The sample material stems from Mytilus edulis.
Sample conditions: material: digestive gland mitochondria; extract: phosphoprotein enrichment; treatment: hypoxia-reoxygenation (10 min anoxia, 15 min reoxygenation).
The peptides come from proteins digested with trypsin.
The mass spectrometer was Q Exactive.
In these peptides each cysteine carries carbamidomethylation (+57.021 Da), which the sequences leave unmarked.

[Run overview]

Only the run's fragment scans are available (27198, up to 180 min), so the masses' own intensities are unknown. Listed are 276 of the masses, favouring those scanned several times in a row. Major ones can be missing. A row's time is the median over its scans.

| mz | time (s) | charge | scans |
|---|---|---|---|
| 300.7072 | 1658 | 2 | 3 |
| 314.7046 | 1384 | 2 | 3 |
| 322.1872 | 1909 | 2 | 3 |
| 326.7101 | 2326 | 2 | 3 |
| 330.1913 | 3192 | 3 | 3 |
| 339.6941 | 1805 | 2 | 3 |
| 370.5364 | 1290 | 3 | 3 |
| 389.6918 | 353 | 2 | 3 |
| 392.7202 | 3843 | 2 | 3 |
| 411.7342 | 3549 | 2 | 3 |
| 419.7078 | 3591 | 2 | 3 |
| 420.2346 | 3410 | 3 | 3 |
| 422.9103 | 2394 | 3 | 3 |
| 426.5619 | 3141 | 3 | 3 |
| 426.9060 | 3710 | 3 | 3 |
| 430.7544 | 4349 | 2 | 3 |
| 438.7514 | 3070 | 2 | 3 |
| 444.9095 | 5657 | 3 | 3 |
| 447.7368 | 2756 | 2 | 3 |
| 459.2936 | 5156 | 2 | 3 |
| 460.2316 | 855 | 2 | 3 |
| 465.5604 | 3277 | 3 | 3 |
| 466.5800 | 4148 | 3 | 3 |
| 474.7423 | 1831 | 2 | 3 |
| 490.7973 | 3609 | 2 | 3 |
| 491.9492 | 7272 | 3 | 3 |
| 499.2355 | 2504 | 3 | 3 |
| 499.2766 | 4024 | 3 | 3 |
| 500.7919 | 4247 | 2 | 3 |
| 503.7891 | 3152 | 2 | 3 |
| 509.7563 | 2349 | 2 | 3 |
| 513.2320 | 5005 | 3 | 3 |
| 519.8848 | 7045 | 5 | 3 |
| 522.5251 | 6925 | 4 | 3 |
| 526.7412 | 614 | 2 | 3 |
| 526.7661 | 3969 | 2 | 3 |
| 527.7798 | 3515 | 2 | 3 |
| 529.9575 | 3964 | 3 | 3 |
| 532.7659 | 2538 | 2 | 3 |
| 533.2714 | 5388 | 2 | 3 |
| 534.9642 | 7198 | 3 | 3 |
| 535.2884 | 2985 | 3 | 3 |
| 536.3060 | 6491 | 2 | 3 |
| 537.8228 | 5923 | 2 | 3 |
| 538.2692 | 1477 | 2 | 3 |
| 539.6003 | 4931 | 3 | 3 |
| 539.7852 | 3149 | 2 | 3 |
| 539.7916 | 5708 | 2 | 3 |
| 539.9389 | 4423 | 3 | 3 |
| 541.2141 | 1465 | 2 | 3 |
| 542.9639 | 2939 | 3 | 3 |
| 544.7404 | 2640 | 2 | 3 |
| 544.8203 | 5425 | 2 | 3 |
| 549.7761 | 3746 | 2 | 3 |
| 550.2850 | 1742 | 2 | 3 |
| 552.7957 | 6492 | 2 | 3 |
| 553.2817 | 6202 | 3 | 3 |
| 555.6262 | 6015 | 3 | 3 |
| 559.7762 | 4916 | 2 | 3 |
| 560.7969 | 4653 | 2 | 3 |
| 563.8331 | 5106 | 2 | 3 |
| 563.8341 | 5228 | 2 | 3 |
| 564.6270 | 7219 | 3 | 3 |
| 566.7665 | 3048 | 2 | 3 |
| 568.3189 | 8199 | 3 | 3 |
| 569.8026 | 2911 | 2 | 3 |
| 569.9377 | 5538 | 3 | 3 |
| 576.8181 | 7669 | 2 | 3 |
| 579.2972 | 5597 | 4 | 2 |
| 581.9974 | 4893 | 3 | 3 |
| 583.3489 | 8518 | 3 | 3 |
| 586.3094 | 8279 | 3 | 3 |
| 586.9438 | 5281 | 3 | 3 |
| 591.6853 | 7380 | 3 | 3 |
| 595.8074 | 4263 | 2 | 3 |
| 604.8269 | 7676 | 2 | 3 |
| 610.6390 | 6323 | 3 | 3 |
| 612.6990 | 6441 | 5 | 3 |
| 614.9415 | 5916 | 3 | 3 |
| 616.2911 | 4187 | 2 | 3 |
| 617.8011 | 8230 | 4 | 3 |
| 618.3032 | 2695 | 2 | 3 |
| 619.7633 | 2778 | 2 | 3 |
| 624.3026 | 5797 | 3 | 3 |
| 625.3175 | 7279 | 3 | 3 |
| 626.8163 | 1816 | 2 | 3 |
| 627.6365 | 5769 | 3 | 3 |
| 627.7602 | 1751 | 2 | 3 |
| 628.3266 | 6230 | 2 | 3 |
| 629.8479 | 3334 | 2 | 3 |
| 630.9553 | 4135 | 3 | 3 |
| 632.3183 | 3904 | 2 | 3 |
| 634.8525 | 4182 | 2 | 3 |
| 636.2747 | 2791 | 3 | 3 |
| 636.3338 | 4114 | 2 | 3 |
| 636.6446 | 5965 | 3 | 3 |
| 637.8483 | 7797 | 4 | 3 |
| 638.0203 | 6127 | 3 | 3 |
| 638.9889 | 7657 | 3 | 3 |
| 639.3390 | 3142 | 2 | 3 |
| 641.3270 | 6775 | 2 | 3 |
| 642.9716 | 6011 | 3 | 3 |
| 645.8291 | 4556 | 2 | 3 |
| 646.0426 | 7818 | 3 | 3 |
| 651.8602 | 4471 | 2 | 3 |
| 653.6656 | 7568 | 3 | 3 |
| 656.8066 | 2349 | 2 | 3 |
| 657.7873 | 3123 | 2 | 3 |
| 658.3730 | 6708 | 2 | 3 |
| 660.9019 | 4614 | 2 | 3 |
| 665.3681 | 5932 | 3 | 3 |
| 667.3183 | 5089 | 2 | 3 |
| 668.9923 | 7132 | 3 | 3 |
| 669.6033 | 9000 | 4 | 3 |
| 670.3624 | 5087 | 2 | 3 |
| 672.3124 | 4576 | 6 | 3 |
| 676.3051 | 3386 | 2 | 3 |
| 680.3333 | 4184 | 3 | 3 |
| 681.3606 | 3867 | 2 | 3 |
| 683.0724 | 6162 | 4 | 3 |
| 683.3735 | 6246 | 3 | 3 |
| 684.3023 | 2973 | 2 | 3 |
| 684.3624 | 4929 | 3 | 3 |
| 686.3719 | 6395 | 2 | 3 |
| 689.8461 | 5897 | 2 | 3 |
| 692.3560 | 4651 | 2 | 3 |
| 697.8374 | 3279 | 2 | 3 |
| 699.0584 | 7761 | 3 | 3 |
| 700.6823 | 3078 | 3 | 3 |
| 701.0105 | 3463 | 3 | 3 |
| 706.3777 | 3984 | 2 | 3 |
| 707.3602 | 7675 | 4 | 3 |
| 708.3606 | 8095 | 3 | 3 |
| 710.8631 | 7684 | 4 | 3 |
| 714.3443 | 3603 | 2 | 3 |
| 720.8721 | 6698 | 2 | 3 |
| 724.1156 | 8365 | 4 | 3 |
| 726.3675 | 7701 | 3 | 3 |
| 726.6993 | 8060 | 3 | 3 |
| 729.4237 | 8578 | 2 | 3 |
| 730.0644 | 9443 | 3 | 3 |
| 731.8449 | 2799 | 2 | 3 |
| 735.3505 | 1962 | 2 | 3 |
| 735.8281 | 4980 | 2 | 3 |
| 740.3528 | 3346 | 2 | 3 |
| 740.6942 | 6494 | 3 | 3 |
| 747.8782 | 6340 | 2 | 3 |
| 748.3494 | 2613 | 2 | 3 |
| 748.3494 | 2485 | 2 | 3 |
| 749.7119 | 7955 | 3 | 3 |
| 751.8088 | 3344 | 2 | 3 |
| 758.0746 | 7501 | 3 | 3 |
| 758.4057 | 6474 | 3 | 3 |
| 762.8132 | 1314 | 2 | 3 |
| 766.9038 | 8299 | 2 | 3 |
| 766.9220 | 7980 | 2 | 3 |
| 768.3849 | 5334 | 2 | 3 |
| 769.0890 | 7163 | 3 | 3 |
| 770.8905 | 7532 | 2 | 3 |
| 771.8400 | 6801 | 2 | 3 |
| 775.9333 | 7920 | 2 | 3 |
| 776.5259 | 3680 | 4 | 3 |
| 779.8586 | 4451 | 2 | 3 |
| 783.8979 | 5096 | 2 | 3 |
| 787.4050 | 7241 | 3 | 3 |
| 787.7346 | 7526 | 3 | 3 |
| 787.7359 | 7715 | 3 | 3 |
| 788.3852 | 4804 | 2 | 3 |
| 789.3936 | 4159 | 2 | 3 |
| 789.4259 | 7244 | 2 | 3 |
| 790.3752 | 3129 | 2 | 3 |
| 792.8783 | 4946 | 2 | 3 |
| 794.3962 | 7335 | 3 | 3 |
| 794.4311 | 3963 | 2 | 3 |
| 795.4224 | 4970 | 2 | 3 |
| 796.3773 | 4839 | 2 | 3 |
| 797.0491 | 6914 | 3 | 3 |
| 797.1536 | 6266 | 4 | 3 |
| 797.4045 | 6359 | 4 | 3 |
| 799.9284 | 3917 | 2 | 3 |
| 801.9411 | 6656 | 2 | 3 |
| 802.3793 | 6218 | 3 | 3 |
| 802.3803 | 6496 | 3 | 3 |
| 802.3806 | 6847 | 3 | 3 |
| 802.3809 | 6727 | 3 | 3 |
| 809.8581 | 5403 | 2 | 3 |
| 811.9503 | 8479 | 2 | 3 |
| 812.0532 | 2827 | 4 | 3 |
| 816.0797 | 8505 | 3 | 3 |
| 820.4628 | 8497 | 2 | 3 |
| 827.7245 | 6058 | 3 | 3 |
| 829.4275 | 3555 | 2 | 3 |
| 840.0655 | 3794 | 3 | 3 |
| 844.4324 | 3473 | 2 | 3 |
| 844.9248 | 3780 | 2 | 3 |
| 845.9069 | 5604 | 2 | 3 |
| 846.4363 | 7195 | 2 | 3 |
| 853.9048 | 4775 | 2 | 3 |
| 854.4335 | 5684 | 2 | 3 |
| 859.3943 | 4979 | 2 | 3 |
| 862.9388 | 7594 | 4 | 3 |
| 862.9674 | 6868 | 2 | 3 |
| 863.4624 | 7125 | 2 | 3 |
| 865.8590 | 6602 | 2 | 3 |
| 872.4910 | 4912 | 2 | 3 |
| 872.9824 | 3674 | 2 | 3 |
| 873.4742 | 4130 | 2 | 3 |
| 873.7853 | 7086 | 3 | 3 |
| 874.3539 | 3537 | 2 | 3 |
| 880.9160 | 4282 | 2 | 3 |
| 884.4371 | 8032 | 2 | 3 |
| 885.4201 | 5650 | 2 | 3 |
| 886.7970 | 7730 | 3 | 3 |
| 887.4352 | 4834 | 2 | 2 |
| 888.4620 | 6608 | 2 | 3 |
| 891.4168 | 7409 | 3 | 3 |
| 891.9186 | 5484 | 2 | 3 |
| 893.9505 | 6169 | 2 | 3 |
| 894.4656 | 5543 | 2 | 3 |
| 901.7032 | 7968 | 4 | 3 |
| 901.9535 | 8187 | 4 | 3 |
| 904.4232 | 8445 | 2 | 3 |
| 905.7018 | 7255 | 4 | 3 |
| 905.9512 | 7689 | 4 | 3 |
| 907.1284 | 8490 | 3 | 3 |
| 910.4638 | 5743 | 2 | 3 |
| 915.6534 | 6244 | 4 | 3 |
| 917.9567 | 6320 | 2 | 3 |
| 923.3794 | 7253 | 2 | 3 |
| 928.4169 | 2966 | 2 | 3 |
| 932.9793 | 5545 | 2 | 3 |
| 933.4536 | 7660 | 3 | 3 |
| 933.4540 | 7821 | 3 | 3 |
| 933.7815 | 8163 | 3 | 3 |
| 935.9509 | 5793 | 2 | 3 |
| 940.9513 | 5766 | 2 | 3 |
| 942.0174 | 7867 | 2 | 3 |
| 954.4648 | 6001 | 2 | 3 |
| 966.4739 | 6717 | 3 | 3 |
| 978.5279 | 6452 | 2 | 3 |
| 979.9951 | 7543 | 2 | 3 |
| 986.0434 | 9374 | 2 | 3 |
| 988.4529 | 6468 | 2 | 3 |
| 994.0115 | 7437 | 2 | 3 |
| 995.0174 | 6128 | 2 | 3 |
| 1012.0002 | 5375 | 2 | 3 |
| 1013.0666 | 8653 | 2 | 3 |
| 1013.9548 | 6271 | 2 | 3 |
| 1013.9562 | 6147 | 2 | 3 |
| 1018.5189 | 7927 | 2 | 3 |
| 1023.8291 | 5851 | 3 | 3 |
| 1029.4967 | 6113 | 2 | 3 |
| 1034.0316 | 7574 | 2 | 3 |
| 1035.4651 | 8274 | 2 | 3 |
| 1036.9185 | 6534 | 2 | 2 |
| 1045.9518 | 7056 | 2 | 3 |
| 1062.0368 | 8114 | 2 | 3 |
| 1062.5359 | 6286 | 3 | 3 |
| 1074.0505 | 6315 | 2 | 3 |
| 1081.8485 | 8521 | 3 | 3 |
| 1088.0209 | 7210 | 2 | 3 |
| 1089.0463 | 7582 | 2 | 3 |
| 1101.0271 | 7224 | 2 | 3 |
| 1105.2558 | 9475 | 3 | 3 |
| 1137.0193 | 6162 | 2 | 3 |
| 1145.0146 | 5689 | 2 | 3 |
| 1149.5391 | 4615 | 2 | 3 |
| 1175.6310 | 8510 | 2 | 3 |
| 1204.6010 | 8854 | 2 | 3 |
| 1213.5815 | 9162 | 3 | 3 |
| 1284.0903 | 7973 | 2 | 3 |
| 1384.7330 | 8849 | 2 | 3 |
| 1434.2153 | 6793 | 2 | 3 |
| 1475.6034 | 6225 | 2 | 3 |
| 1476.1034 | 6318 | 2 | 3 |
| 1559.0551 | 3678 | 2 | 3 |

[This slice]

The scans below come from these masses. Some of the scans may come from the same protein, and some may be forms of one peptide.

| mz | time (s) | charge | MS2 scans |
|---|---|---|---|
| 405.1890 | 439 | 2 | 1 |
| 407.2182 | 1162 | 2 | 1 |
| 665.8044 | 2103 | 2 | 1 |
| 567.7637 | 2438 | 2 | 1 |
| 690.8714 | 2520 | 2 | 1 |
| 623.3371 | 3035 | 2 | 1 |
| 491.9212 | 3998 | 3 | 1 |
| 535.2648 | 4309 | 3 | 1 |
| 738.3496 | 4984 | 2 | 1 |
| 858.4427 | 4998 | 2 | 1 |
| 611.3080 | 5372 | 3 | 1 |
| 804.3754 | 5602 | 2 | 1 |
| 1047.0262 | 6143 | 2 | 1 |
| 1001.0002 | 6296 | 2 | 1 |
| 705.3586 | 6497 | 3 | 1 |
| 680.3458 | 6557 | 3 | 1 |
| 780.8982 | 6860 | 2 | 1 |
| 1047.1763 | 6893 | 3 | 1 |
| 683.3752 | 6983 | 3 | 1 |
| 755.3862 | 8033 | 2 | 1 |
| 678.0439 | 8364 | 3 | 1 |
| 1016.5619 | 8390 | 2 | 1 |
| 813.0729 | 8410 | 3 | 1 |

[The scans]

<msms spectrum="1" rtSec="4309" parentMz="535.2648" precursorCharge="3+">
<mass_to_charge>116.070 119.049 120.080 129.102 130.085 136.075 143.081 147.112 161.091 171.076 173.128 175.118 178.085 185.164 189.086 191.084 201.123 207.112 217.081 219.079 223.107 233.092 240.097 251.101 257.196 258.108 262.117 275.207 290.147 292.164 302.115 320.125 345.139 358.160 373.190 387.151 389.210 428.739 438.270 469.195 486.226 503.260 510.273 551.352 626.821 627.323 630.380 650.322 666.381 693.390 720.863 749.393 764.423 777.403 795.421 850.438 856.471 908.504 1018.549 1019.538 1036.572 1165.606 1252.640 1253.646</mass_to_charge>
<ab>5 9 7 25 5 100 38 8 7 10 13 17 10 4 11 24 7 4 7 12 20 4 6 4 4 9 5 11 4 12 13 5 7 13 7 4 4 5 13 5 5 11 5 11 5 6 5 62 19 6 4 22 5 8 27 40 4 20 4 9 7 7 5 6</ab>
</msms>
Fragment assignments:
- y1, 147.112
- y2, 275.207
- y3, 438.270
- y4, 551.352
- y5, 666.381
- y6, 795.421
- y7, 908.504
- y8, 1036.572
- y9, 1165.606
- y10, 1252.640
- y10^2, 626.821
- y12^2, 720.863
- b2, 251.101
- y1-H2O, 129.102
- y1-NH3, 130.085
- y2-H2O, 257.196
- y6-H2O^2, 389.210
- y8-H2O, 1018.549
- y8-NH3, 1019.538
- y8-NH3^2, 510.273
- b2-H2O, 233.092
- a2, 223.107
- int SEQ, 345.139
- int LED, 358.160
- imm. Y, 136.075
- y10^2 M+1, 627.323
- y10 M+1, 1253.646
Sequence: YSTSEQLEDLYKK, near certain, 99%
Protein: Eukaryotic translation initiation factor 2 subunit 1 (MEDL_47404, A0A8S3TTB9)

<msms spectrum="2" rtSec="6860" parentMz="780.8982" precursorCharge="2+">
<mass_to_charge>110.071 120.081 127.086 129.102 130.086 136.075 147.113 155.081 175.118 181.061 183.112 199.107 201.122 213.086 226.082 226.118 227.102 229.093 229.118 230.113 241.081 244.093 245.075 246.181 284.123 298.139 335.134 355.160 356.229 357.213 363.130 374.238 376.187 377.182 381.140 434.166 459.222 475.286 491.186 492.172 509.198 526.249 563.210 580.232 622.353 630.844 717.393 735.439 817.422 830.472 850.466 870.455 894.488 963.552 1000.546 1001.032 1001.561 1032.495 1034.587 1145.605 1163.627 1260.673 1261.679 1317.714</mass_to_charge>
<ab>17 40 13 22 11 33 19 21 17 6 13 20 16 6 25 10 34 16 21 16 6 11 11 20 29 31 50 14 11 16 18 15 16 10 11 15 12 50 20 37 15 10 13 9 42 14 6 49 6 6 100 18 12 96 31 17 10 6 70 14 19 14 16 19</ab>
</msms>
Fragment assignments:
- y1, 147.113
- y2, 246.181
- y3, 374.238
- y4, 475.286
- y5, 622.353
- y6, 735.439
- y7, 850.466
- y8, 963.552
- y9, 1034.587
- y10, 1163.627
- y11, 1260.673
- y11^2, 630.844
- y12, 1317.714
- b2, 244.093
- y1-H2O, 129.102
- y1-NH3, 130.086
- y3-H2O, 356.229
- y3-NH3, 357.213
- y10-H2O, 1145.605
- b2-H2O, 226.082
- b4-NH3, 381.140
- b5-H2O, 509.198
- b6-H2O, 580.232
- int GP-CO, 127.086
- int GP, 155.081
- int PE-CO, 199.107
- int LD-CO, 201.122
- int PE, 227.102
- int LD, 229.118
- int TQ, 230.113
- int GPE, 284.123
- int PEA, 298.139
- int GPEA, 355.160
- int DLF, 376.187
- int FTQ, 377.182
- int PEALD, 526.249
- imm. F, 120.081
- y11 M+1, 1261.679
Sequence: ENGPEALDLFTQVK, near certain, 99%
Protein: ALDH9A1 (MEDL_46550, A0A8S3TVT1)

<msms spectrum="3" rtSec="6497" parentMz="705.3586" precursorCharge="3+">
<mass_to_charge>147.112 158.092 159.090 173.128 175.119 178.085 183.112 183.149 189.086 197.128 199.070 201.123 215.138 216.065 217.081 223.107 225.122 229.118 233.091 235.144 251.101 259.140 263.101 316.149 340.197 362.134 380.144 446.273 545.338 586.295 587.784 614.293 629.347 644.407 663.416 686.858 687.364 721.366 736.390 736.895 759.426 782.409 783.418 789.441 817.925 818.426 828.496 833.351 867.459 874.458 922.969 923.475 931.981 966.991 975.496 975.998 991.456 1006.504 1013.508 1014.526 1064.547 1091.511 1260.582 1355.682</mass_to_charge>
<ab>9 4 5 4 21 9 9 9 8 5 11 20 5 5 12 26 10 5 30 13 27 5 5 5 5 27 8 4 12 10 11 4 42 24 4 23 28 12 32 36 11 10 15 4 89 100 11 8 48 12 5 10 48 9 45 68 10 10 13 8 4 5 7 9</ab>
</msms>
Fragment assignments: nothing assigned
Sequence: no confident match

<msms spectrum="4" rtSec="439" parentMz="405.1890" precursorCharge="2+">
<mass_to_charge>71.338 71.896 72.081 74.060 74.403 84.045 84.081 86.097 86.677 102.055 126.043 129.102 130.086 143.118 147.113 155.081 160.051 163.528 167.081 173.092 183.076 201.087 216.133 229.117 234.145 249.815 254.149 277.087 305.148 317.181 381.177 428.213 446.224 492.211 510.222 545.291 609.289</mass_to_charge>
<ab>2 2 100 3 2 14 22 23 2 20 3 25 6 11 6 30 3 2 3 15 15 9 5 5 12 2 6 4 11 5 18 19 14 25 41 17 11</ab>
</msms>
Fragment assignments:
- y1, 147.113
- y2, 234.145
- y3, 381.177
- y4, 510.222
- y5, 609.289
- y5^2, 305.148
- b2, 201.087
- y1-H2O, 129.102
- y1-NH3, 130.086
- y2-H2O, 216.133
- y3-CH4SO, 317.181
- y4-CH4SO, 446.224
- y4-H2O, 492.211
- y5-CH4SO, 545.291
- b2-H2O, 183.076
- a1, 102.055
- a2, 173.092
- int VE, 229.117
- int EM[+15.9949], 277.087
- imm. V, 72.081
- imm. E-H2O, 84.045
- imm. K-NH3, 84.081
Sequence: EAVEM[+15.9949]SK, near certain, 99%
Protein: Small ribosomal subunit protein mS26 (MEDL_19207, A0A8S3R9F0)

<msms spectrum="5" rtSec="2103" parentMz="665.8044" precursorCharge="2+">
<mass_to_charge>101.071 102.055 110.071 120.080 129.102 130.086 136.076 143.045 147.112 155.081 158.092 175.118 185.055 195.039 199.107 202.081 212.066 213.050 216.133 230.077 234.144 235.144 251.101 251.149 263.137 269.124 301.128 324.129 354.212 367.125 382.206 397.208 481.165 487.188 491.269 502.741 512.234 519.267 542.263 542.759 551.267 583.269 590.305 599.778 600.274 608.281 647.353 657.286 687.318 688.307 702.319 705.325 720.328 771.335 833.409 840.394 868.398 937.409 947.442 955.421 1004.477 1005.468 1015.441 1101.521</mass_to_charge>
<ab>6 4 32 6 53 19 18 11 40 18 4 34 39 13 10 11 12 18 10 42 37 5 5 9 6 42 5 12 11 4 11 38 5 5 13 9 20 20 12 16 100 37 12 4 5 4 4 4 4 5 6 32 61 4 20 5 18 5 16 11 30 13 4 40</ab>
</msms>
Fragment assignments:
- y1, 147.112
- y2, 234.144
- y3, 397.208
- y4, 512.234
- y5, 583.269
- y6, 720.328
- y7, 833.409
- y8, 947.442
- y9, 1004.477
- y9^2, 502.741
- y10, 1101.521
- y10^2, 551.267
- y11^2, 608.281
- b2, 230.077
- y1-H2O, 129.102
- y1-NH3, 130.086
- y2-H2O, 216.133
- y6-H2O, 702.319
- y10-H2O^2, 542.263
- y10-NH3^2, 542.759
- y11-NH3^2, 599.778
- b2-H2O, 212.066
- b2-NH3, 213.050
- b4-NH3, 367.125
- b5-NH3, 481.165
- a2, 202.081
- prec-NH3^2, 657.286
- int PG, 155.081
- int YS, 251.101
- int LH, 251.149
- int NPG, 269.124
- int HAD, 324.129
- int PGNL, 382.206
- int HADY, 487.188
- int PGNLH, 519.267
- int PGNLHA, 590.305
- imm. H, 110.071
- imm. Y, 136.076
- y11-NH3^2 M+1, 600.274
Sequence: DNPGNLHADYSK, near certain, 99%
Protein: Pleckstrin homology domain-containing family A member 1 (MEDL_1645, A0A8S3PTU4)

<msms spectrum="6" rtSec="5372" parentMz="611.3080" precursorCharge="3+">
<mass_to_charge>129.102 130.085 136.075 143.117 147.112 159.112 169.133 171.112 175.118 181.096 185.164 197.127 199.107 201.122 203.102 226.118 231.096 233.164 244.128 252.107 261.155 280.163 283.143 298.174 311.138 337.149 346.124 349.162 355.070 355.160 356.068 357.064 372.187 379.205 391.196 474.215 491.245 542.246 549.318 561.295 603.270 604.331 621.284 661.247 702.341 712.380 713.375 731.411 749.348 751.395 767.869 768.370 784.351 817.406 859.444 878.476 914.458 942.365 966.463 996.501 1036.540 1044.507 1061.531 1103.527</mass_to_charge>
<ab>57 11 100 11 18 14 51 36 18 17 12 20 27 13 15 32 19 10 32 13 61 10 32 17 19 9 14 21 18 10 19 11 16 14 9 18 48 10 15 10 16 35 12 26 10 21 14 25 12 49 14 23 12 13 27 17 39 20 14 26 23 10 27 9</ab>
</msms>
Fragment assignments:
- y1, 147.112
- y2, 261.155
- y4, 491.245
- y5, 604.331
- y6, 751.395
- y7, 914.458
- y8, 1061.531
- y12^2, 767.869
- y13^2, 817.406
- b2, 199.107
- b3, 298.174
- y1-H2O, 129.102
- y1-NH3, 130.085
- y2-NH3, 244.128
- y3-H2O, 372.187
- y4-NH3, 474.215
- y8-NH3, 1044.507
- b2-H2O, 181.096
- b3-H2O, 280.163
- a2, 171.112
- int PV-CO, 169.133
- int PV, 197.127
- int VT, 201.122
- int TE-CO, 203.102
- int TE, 231.096
- int FY-CO, 283.143
- int FY, 311.138
- int TED, 346.124
- int DKF, 391.196
- int PVTED, 542.246
- imm. Y, 136.075
- y12^2 M+1, 768.370
Sequence: TPVTEDKFYFLTENK, near certain, 99%
Protein: Electron transfer flavoprotein-ubiquinone oxidoreductase (MEDL_55155, A0A8S3UL54)

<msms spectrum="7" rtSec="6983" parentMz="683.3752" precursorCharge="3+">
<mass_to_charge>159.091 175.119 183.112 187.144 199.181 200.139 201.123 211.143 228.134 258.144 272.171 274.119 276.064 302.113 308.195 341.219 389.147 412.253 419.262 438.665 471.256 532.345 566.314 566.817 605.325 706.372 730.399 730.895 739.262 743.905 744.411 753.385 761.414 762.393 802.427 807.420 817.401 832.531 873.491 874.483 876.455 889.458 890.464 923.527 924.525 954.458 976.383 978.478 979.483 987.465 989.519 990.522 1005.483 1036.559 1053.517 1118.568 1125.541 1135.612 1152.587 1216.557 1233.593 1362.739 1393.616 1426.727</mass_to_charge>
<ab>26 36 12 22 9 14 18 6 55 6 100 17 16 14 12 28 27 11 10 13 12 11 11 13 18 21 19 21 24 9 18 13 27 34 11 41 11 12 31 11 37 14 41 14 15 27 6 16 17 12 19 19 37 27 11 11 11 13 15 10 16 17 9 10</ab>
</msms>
Fragment assignments:
- y1, 175.119
- y5, 605.325
- y6, 706.372
- y7, 807.420
- y8, 954.458
- y9, 1053.517
- y12, 1426.727
- y13^2, 762.393
- b2, 228.134
- b3, 341.219
- b8, 832.531
- y9-CH4SO, 989.519
- y10-CH4SO, 1152.587
- y13-H2O^2, 753.385
- a2, 200.139
- int PPL, 308.195
- int NLIA, 412.253
- y9-CH4SO M+1, 990.522
Sequence: INLIAPPLYVM[+15.9949]TTSTLER, near certain, 99%
Protein: Eukaryotic translation initiation factor 2 subunit 1 (MEDL_47404, A0A8S3TTB9)

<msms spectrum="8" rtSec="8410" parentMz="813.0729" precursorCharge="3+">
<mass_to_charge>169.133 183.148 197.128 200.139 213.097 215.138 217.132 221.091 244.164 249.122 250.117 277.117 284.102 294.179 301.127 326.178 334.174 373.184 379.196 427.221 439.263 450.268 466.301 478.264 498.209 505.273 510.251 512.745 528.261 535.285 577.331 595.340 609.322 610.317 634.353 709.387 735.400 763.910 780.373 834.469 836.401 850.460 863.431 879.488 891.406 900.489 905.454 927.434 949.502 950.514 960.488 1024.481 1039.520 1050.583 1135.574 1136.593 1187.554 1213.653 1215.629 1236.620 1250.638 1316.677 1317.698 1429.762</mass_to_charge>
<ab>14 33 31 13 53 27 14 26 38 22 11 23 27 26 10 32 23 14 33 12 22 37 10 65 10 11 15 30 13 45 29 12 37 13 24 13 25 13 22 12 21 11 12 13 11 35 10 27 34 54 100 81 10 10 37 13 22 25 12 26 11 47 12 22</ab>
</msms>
Fragment assignments:
- y4, 505.273
- y6, 780.373
- y7, 927.434
- y8, 1024.481
- y8^2, 512.745
- y9, 1187.554
- b6, 595.340
- b8, 709.387
- b10, 879.488
- b11, 950.514
- b12, 1136.593
- b13, 1250.638
- y7-CH4SO, 863.431
- y8-CH4SO, 960.488
- b4-H2O, 379.196
- b5-H2O, 478.264
- b6-H2O, 577.331
- b7-H2O, 634.353
- int PFQ, 373.184
- int PLGVV, 466.301
Sequence: EPLGVVGGIGAWNYPFQM[+15.9949]ATWK, very likely, 90%
Protein: ALDH9A1 (MEDL_46550, A0A8S3TVT1)

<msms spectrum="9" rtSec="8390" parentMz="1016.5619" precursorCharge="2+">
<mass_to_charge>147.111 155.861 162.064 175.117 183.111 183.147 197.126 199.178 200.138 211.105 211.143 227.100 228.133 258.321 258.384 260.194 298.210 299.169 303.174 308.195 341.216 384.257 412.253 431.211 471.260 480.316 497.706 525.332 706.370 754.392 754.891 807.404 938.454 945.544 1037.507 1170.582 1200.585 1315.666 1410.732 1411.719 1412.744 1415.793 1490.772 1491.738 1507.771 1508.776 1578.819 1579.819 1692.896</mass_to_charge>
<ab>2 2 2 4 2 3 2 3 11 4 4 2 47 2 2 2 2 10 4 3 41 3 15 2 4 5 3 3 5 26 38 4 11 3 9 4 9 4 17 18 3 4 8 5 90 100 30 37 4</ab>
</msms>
Against scan 7, this peptide measures about 15.99 Da lighter. Shared peaks include scan 7's b2, b3, y1, y6 and y7. Moved by the same mass, divided by the ion's charge: that scan's y8 to 938.454, y9 to 1037.507, y12 to 1410.732, y13^2 to 754.392.
Fragment assignments:
- y1, 175.117
- y6, 706.370
- y7, 807.404
- y8, 938.454
- y9, 1037.507
- y10, 1200.585
- y12, 1410.732
- y13, 1507.771
- y13^2, 754.392
- y14, 1578.819
- b2, 228.133
- b3, 341.216
- b5, 525.332
- b2-NH3, 211.105
- a2, 200.138
- int PL-CO, 183.147
- int PL, 211.143
- int LIA, 298.210
- int PPL, 308.195
- int NLIA, 412.253
- int STLE, 431.211
- int PPLY, 471.260
- y13^2 M+1, 754.891
- y13 M+1, 1508.776
- y14 M+1, 1579.819
Sequence: INLIAPPLYVMTTSTLER, near certain, 99%
Protein: Eukaryotic translation initiation factor 2 subunit 1 (MEDL_47404, A0A8S3TTB9)

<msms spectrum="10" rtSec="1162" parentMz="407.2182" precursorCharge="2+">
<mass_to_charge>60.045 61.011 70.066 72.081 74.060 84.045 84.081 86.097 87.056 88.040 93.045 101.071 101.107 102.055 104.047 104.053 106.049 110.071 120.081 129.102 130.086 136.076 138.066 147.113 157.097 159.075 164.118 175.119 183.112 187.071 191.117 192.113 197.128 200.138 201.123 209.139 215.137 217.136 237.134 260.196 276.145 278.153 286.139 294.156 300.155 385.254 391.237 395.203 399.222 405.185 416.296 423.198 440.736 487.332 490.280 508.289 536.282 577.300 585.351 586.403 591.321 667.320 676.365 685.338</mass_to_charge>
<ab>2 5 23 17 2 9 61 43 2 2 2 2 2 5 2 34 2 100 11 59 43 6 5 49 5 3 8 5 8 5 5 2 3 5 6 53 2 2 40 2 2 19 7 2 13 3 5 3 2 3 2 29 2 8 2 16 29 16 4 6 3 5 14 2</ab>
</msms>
Fragment assignments:
- y1, 147.113
- y2, 278.153
- y3, 391.237
- y5, 577.300
- y6, 676.365
- b2, 237.134
- b3, 294.156
- b4, 423.198
- b5, 536.282
- b6, 667.320
- y1-H2O, 129.102
- y1-NH3, 130.086
- b3-H2O, 276.145
- b4-H2O, 405.185
- a2, 209.139
- a4, 395.203
- a5, 508.289
- int VG, 157.097
- int GE-CO, 159.075
- int GE, 187.071
- int VGE, 286.139
- int GEL, 300.155
- int VGEL, 399.222
- imm. V, 72.081
- imm. E-H2O, 84.045
- imm. K-NH3, 84.081
- imm. L/I, 86.097
- imm. K, 101.107
- imm. E, 102.055
- imm. M, 104.053
- imm. H, 110.071
Sequence: HVGELMK, near certain, 99%
Protein: Eukaryotic translation initiation factor 2 subunit 1 (MEDL_47404, A0A8S3TTB9)

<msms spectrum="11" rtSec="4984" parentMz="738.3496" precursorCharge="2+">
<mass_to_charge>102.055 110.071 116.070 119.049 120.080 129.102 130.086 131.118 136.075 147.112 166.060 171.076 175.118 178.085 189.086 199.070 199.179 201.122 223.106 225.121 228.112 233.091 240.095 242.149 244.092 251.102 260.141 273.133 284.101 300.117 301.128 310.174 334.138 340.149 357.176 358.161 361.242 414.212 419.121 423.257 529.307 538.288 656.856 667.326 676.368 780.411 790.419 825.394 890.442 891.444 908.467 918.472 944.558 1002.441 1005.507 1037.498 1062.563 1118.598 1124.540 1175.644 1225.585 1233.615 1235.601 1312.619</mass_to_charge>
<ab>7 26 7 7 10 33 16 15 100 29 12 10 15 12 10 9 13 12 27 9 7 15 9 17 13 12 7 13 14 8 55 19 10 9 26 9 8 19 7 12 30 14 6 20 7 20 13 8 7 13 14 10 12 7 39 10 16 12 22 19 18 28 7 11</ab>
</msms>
Relative to scan 1, the neutral mass is about 128.09 Da lighter. Shared peaks include that scan's b2 and y1. Shifted by that mass: that scan's y3 to 310.174 (y2 here), y4 to 423.257 (y3 here), y5 to 538.288 (y4 here), y6 to 667.326 (y5 here), y7 to 780.411 (y6 here).
Fragment assignments:
- y1, 147.112
- y2, 310.174
- y3, 423.257
- y4, 538.288
- y5, 667.326
- y6, 780.411
- y7, 908.467
- y8, 1037.498
- y9, 1124.540
- y10, 1225.585
- y11, 1312.619
- b2, 251.102
- y1-H2O, 129.102
- y1-NH3, 130.086
- y7-NH3, 891.444
- b2-H2O, 233.091
- b3-H2O, 334.138
- a2, 223.106
- int LED-H2O, 340.149
- int LED, 358.161
- imm. E, 102.055
- imm. Y, 136.075
Sequence: YSTSEQLEDLYK, near certain, 99%
Protein: Eukaryotic translation initiation factor 2 subunit 1 (MEDL_47404, A0A8S3TTB9)
Further peaks fit a co-eluting peptide: LQDISQNFPSVAR, charge 2, m/z 737.89; its peaks: y1 175.118, b2 242.149, b3 357.176, y5 529.307, y7 790.419, y8 918.472, y9 1005.507, y11 1233.615

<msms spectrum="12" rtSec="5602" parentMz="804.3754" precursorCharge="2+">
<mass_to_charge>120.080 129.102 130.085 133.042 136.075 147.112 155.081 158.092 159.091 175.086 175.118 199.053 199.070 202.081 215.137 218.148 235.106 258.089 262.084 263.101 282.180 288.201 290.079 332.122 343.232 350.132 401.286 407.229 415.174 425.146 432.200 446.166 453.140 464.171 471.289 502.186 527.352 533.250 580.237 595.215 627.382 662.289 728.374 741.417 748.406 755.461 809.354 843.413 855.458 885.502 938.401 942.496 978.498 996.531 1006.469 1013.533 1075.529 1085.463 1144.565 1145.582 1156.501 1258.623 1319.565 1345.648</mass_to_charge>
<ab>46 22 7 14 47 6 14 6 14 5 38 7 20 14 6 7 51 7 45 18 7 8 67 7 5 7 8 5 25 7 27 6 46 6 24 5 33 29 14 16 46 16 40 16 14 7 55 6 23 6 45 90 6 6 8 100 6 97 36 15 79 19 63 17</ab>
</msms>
Fragment assignments:
- y1, 175.118
- y2, 288.201
- y3, 401.286
- y5, 627.382
- y6, 741.417
- y7, 855.458
- y8, 942.496
- y9, 1013.533
- y10, 1144.565
- y11, 1258.623
- y12, 1345.648
- b2, 263.101
- b3, 350.132
- b4, 464.171
- b5, 595.215
- y1-NH3, 158.092
- b3-H2O, 332.122
- b4-H2O, 446.166
- a2, 235.106
- imm. F, 120.080
Sequence: DFSNMASNNPELLR, near certain, 99%
Protein: ACAP (MEDL_44499, A0A8S3TJM5)
Further peaks fit a co-eluting peptide: CEYAFEFETPCR, charge 2, m/z 804.83; its peaks: b2 290.079, y3 432.200, b3 453.140, y4 533.250, y5 662.289, y6 809.354, y7 938.401, y8 1085.463, y9 1156.501, y10 1319.565

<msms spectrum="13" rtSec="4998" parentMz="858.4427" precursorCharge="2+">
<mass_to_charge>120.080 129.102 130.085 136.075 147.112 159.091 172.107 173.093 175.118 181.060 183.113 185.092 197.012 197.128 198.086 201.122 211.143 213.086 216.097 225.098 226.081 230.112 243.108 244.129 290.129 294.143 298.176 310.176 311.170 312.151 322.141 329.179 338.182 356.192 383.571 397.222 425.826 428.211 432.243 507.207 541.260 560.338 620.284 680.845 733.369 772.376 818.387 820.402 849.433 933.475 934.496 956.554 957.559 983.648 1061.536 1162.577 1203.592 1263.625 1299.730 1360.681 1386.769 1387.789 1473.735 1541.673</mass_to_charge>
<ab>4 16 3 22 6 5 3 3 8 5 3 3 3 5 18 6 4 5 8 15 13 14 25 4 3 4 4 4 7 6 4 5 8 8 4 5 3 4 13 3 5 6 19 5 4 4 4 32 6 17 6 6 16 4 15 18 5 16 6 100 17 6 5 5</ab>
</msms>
Fragment assignments:
- y1, 175.118
- y5, 620.284
- y6, 733.369
- y7, 820.402
- y8, 933.475
- y9, 1061.536
- y10, 1162.577
- y11, 1263.625
- y12, 1360.681
- y12^2, 680.845
- b2, 243.108
- b3, 356.192
- b2-H2O, 225.098
- b2-NH3, 226.081
- b3-H2O, 338.182
- prec-H2O^2, 849.433
- int IS-H2O, 183.113
- int IS, 201.122
- int LP, 211.143
- int TQ, 230.112
- int QIS-H2O, 311.170
- int QIS, 329.179
- int PTTQ, 428.211
Sequence: QNLPTTQISLGQMER, near certain, 99%
Protein: Pleckstrin homology domain-containing family A member 1 (MEDL_1645, A0A8S3PTU4)

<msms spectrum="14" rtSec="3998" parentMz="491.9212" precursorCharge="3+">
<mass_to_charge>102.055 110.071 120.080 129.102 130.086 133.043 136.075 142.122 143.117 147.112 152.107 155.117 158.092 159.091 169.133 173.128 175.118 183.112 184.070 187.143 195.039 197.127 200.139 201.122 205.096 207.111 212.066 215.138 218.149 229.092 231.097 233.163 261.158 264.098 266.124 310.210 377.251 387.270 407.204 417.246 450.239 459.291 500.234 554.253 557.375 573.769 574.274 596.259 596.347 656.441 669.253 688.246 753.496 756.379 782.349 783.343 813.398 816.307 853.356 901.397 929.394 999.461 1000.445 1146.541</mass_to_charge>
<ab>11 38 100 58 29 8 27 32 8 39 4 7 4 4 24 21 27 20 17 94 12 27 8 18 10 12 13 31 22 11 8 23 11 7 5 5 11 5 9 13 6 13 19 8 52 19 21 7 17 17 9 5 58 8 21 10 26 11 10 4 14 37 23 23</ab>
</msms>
Fragment assignments:
- y1, 147.112
- y2, 218.149
- y5, 459.291
- y6, 596.347
- y7, 756.379
- y8, 813.398
- y8^2, 407.204
- y10, 999.461
- y10^2, 500.234
- y11, 1146.541
- y11^2, 573.769
- b2, 215.138
- y1-H2O, 129.102
- y1-NH3, 130.086
- y2-H2O, 200.139
- y2-NH3, 201.122
- b2-H2O, 197.127
- b3-H2O, 310.210
- a2, 187.143
- int FG, 205.096
- int IF-CO, 233.163
- int IF, 261.158
- int HGA, 266.124
- imm. E, 102.055
- imm. H, 110.071
- imm. F, 120.080
- imm. C(cam), 133.043
- y11^2 M+1, 574.274
Sequence: ITIFGEGCHGALAK, near certain, 99%
Protein: Electron transfer flavoprotein-ubiquinone oxidoreductase (MEDL_55155, A0A8S3UL54)

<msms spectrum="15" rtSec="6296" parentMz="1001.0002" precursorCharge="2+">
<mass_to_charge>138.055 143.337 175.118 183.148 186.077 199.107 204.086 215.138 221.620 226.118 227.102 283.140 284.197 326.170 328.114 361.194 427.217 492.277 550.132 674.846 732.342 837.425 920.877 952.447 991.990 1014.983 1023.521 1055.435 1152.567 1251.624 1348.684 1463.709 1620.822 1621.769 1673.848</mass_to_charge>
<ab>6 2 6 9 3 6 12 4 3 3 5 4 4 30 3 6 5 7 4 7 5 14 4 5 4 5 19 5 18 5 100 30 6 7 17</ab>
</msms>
Fragment assignments:
- y1, 175.118
- y2, 361.194
- y7, 1023.521
- y8, 1152.567
- y9, 1251.624
- y10, 1348.684
- y10^2, 674.846
- y11, 1463.709
- y13, 1673.848
- y13^2, 837.425
- b2, 227.102
- a2, 199.107
- prec-H2O^2, 991.990
- int PID, 326.170
- int TPID, 427.217
Sequence: EPTPIDPVEYEELKWR, near certain, 99%
Protein: Small ribosomal subunit protein mS26 (MEDL_19207, A0A8S3R9F0)

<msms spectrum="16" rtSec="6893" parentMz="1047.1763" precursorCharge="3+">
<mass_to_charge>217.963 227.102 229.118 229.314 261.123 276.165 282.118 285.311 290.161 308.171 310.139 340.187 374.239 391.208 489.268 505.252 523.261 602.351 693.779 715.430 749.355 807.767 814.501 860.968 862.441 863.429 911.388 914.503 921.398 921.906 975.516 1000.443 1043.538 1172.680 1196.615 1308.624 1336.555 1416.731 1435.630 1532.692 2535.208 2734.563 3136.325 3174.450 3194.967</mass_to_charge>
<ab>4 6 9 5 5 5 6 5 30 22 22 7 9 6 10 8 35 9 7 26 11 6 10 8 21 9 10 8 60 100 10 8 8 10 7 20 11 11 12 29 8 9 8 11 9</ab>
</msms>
Fragment assignments:
- y3, 374.239
- y4, 489.268
- y5, 602.351
- y6, 715.430
- y7, 814.501
- y10, 1172.680
- y12, 1416.731
- y22^2, 1308.624
- b3, 308.171
- b5, 523.261
- b7, 749.355
- b8, 862.441
- b9, 975.516
- b3-H2O, 290.161
- b4-H2O, 391.208
- b5-H2O, 505.252
- int PEI, 340.187
Sequence: HAVTNPEILDECDIDDETKEVLIDNIK selected as M+1, very likely, 90%
Protein: Eukaryotic translation initiation factor 2 subunit 1 (MEDL_47404, A0A8S3TTB9)

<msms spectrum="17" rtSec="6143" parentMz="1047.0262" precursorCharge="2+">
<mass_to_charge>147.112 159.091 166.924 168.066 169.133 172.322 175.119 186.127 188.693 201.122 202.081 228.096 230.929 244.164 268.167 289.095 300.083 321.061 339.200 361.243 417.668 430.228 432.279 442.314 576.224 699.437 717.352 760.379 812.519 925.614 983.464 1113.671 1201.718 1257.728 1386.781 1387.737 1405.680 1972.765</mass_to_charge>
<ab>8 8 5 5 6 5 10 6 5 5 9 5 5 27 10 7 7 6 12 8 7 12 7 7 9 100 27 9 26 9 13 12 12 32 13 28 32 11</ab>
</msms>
Fragment assignments:
- y1, 147.112
- y3, 361.243
- y4, 432.279
- y7, 699.437
- y8, 812.519
- y11, 1113.671
- y13, 1257.728
- y14, 1386.781
- b2, 202.081
- b3-NH3, 300.083
- int SL, 201.122
- int PVAA, 339.200
Sequence: SNDSGSSAEGSTSLLPVAALTK selected as M+1, very likely, 90%
Protein: DCP1B (MEDL_34978, A0A8S3SN39)

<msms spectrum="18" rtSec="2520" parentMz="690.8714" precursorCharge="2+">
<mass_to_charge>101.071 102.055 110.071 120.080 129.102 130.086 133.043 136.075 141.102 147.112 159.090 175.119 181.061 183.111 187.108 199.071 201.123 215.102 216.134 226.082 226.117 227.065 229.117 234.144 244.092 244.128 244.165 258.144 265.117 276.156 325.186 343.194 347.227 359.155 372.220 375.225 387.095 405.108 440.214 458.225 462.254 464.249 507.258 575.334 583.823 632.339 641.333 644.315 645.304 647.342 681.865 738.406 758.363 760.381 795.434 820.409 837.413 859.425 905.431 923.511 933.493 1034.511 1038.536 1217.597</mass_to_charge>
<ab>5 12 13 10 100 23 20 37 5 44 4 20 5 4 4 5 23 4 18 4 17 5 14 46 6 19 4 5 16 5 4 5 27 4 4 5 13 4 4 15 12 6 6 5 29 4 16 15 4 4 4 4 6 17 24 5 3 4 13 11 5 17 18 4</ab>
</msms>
Fragment assignments:
- y1, 147.112
- y2, 234.144
- y3, 347.227
- y4, 462.254
- y5, 575.334
- y6, 738.406
- y7, 795.434
- y8, 923.511
- y9, 1038.536
- y10^2, 583.823
- y11^2, 641.333
- b2, 215.102
- b3, 343.194
- b4, 458.225
- b9, 1034.511
- y1-H2O, 129.102
- y1-NH3, 130.086
- y2-H2O, 216.134
- y11-H2O^2, 632.339
- b3-H2O, 325.186
- b4-H2O, 440.214
- b11-NH3, 1217.597
- a2, 187.108
- prec-H2O^2, 681.865
- int LS-H2O, 183.111
- int LS, 201.123
- int ID, 229.117
- int DK, 244.128
- int DKD, 359.155
- int KDK, 372.220
- imm. Y, 136.075
Sequence: VDKDKGYIDLSK, near certain, 99%
Protein: Eukaryotic translation initiation factor 2 subunit 1 (MEDL_47404, A0A8S3TTB9)

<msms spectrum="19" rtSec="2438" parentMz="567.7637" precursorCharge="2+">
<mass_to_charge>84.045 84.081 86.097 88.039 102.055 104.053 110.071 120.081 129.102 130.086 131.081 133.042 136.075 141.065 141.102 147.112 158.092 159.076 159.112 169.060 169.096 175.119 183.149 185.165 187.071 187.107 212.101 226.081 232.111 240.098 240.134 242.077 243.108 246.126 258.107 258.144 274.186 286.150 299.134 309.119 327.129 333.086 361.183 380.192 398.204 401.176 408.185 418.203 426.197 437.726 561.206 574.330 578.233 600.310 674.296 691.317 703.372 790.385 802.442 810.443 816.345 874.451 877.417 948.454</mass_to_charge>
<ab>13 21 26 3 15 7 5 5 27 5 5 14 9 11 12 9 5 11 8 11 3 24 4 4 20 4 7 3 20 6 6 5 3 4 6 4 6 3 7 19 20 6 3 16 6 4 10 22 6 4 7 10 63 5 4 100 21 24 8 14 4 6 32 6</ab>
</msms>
Fragment assignments:
- y1, 175.119
- y3, 361.183
- y4, 418.203
- y5, 578.233
- y6, 691.317
- y7, 790.385
- y8, 877.417
- y9, 948.454
- b2, 187.071
- b3, 258.107
- y1-NH3, 158.092
- y2-H2O, 286.150
- y4-NH3, 401.176
- y5-NH3, 561.206
- y6-NH3, 674.296
- b2-H2O, 169.060
- b3-H2O, 240.098
- b4-H2O, 327.129
- b5-H2O, 426.197
- a1, 102.055
- a2, 159.076
- int SV-CO, 159.112
- int SV-H2O, 169.096
- int SV, 187.107
- int ASV-H2O, 240.134
- int ASV, 258.144
- imm. E-H2O, 84.045
- imm. L/I, 86.097
- imm. C(cam), 133.042
Sequence: EGASVLCGGER, near certain, 99%
Protein: ALDH9A1 (MEDL_46550, A0A8S3TVT1)

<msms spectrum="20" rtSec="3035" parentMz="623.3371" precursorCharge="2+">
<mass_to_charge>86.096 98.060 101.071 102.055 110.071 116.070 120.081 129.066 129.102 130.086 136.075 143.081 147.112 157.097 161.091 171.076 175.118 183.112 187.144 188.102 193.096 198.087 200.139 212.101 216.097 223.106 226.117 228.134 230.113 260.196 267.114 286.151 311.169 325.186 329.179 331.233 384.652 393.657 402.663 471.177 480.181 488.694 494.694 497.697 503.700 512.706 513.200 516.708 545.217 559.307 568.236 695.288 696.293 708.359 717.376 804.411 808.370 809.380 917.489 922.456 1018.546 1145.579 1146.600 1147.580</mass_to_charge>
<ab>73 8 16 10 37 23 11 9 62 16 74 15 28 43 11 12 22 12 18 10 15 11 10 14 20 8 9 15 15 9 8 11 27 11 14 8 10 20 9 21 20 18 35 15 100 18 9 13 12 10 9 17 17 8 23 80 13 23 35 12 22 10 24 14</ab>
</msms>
Fragment assignments:
- y1, 147.112
- y2, 260.196
- y3, 331.233
- y6, 717.376
- y7, 804.411
- y8, 917.489
- y9, 1018.546
- y11, 1146.600
- b2, 157.097
- b3, 228.134
- b4, 329.179
- y1-NH3, 130.086
- b4-H2O, 311.169
- a2, 129.102
- a3, 200.139
- int GAT-H2O, 212.101
- int GAT, 230.113
- imm. L/I, 86.096
- imm. Q, 101.071
- imm. E, 102.055
Sequence: VGATISEEQALK, near certain, 99%
Protein: ALDH9A1 (MEDL_46550, A0A8S3TVT1)

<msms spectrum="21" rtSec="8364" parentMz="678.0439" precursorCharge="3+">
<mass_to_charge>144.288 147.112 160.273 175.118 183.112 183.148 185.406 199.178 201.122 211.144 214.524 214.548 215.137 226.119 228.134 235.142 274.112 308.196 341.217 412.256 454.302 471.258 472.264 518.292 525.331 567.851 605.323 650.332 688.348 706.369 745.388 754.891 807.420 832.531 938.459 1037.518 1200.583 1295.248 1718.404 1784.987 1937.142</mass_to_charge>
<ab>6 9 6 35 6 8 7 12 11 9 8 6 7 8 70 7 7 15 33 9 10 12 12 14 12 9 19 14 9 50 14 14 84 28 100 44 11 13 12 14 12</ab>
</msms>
The same neutral mass as scan 9, at another charge and at about the same time. Shared peaks include that scan's b3, b5, y1, y6, y7, y8, y9 and y10.
Fragment assignments:
- y1, 175.118
- y4, 518.292
- y5, 605.323
- y6, 706.369
- y7, 807.420
- y8, 938.459
- y9, 1037.518
- y10, 1200.583
- b2, 228.134
- b3, 341.217
- b4, 454.302
- b5, 525.331
- b8, 832.531
- y13-H2O^2, 745.388
- int PL-CO, 183.148
- int PL, 211.144
- int TL, 215.137
- int PPL, 308.196
- int NLIA, 412.256
- int PPLY, 471.258
Sequence: INLIAPPLYVMTTSTLER, near certain, 99%
Protein: Eukaryotic translation initiation factor 2 subunit 1 (MEDL_47404, A0A8S3TTB9)

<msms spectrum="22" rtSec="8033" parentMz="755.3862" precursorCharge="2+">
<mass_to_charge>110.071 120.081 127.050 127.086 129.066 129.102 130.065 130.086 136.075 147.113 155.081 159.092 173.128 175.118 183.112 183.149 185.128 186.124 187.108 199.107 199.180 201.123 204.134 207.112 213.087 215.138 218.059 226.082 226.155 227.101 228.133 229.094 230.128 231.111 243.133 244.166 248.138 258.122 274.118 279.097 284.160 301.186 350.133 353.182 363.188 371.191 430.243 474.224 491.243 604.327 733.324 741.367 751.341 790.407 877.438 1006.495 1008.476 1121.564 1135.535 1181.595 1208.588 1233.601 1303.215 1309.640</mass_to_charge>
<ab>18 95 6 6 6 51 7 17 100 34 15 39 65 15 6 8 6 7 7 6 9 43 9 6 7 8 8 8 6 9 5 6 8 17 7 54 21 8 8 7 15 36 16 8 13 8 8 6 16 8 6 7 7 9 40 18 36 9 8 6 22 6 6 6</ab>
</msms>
Fragment assignments:
- y1, 147.113
- y3, 363.188
- y4, 491.243
- y5, 604.327
- y6, 790.407
- y7, 877.438
- y8, 1008.476
- y9, 1121.564
- y10, 1208.588
- y11, 1309.640
- b2, 201.123
- y1-H2O, 129.102
- y1-NH3, 130.086
- b2-H2O, 183.112
- b3-H2O, 284.160
- b4-H2O, 371.191
- a2, 173.128
- imm. W, 159.092
Sequence: SLTSLMSWLQSEK, near certain, 99%
Protein: PXMP4 (MEDL_52754, A0A8S3UGY7)

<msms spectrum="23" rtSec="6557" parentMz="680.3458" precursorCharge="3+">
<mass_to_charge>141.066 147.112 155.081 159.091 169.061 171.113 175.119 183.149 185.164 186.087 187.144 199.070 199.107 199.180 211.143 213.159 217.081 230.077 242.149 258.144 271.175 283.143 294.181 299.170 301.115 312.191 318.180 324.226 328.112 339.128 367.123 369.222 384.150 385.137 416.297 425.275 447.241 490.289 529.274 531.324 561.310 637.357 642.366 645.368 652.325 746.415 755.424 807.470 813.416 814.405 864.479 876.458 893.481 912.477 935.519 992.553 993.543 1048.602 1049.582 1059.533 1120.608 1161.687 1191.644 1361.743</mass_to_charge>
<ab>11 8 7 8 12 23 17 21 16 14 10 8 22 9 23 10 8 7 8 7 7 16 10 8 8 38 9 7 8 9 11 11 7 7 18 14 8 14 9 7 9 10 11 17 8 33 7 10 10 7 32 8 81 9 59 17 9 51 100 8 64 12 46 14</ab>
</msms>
Fragment assignments:
- y1, 175.119
- y3, 416.297
- y4, 531.324
- y5, 645.368
- y6, 746.415
- y7, 893.481
- y7^2, 447.241
- y8, 992.553
- y9, 1049.582
- y10, 1120.608
- y11, 1191.644
- y13, 1361.743
- b2, 186.087
- b3, 301.115
- y7-NH3, 876.458
- b2-NH3, 169.061
- b4-H2O, 384.150
- b4-NH3, 385.137
- int GL, 171.113
- int DT-H2O, 199.070
- int DT, 217.081
- int ND, 230.077
- int GLA, 242.149
- int AAGV, 299.170
- int FGL, 318.180
Sequence: ANDTEFGLAAGVFTNDLKR, near certain, 99%
Protein: a variant or close relative of ALDH9A1 (MEDL_46550, A0A8S3TVT1)

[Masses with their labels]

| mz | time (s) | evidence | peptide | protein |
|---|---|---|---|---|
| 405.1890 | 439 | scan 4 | EAVEM[+15.9949]SK | Small ribosomal subunit protein mS26 (A0A8S3R9F0) |
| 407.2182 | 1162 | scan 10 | HVGELMK | Eukaryotic translation initiation factor 2 subunit 1 (A0A8S3TTB9) |
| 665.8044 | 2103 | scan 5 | DNPGNLHADYSK | Pleckstrin homology domain-containing family A member 1 (A0A8S3PTU4) |
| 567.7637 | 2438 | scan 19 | EGASVLCGGER | ALDH9A1 (A0A8S3TVT1) |
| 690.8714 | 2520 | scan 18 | VDKDKGYIDLSK | Eukaryotic translation initiation factor 2 subunit 1 (A0A8S3TTB9) |
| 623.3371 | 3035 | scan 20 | VGATISEEQALK | ALDH9A1 (A0A8S3TVT1) |
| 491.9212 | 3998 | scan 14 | ITIFGEGCHGALAK | Electron transfer flavoprotein-ubiquinone oxidoreductase (A0A8S3UL54) |
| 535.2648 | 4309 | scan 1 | YSTSEQLEDLYKK | Eukaryotic translation initiation factor 2 subunit 1 (A0A8S3TTB9) |
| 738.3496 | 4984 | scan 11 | YSTSEQLEDLYK | Eukaryotic translation initiation factor 2 subunit 1 (A0A8S3TTB9) |
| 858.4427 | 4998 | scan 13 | QNLPTTQISLGQMER | Pleckstrin homology domain-containing family A member 1 (A0A8S3PTU4) |
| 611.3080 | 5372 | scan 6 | TPVTEDKFYFLTENK | Electron transfer flavoprotein-ubiquinone oxidoreductase (A0A8S3UL54) |
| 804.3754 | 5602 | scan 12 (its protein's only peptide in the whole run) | DFSNMASNNPELLR | ACAP (A0A8S3TJM5) (rests on one peptide) |
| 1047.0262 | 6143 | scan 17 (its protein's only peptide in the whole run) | SNDSGSSAEGSTSLLPVAALTK selected as M+1 | DCP1B (A0A8S3SN39) (rests on one peptide) |
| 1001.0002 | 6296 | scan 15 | EPTPIDPVEYEELKWR | Small ribosomal subunit protein mS26 (A0A8S3R9F0) |
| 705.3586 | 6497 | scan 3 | no label | - |
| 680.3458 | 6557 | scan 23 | ANDTEFGLAAGVFTNDLKR | a variant or close relative of ALDH9A1 (A0A8S3TVT1) |
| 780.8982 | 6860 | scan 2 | ENGPEALDLFTQVK | ALDH9A1 (A0A8S3TVT1) |
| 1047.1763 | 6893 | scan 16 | HAVTNPEILDECDIDDETKEVLIDNIK selected as M+1 | Eukaryotic translation initiation factor 2 subunit 1 (A0A8S3TTB9) |
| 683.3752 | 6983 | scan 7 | INLIAPPLYVM[+15.9949]TTSTLER | Eukaryotic translation initiation factor 2 subunit 1 (A0A8S3TTB9) |
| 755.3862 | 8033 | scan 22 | SLTSLMSWLQSEK | PXMP4 (A0A8S3UGY7) |
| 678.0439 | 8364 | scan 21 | INLIAPPLYVMTTSTLER | Eukaryotic translation initiation factor 2 subunit 1 (A0A8S3TTB9) |
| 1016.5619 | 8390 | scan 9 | INLIAPPLYVMTTSTLER | Eukaryotic translation initiation factor 2 subunit 1 (A0A8S3TTB9) |
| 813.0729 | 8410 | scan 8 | EPLGVVGGIGAWNYPFQM[+15.9949]ATWK | ALDH9A1 (A0A8S3TVT1) |

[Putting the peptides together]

- Scans 1, 7, 9, 10, 11, 16, 18 and 21: 6 peptides of Eukaryotic translation initiation factor 2 subunit 1 (MEDL_47404, A0A8S3TTB9). These scans cover residues 56-67, 94-113, 134-160 and 206-223 of its 309 residues.
- Scans 2, 8, 19, 20 and 23: 5 peptides of ALDH9A1 (MEDL_46550, A0A8S3TVT1) or of its close relatives.
- Scans 4 and 15: 2 peptides of Small ribosomal subunit protein mS26 (MEDL_19207, A0A8S3R9F0). These scans cover residues 50-65 and 88-94 of its 167 residues.
- Scans 5 and 13: 2 peptides of Pleckstrin homology domain-containing family A member 1 (MEDL_1645, A0A8S3PTU4). These scans cover residues 44-55 and 268-282 of its 335 residues.
- Scans 6 and 14: 2 peptides of Electron transfer flavoprotein-ubiquinone oxidoreductase (MEDL_55155, A0A8S3UL54). These scans cover residues 127-141 and 246-259 of its 623 residues.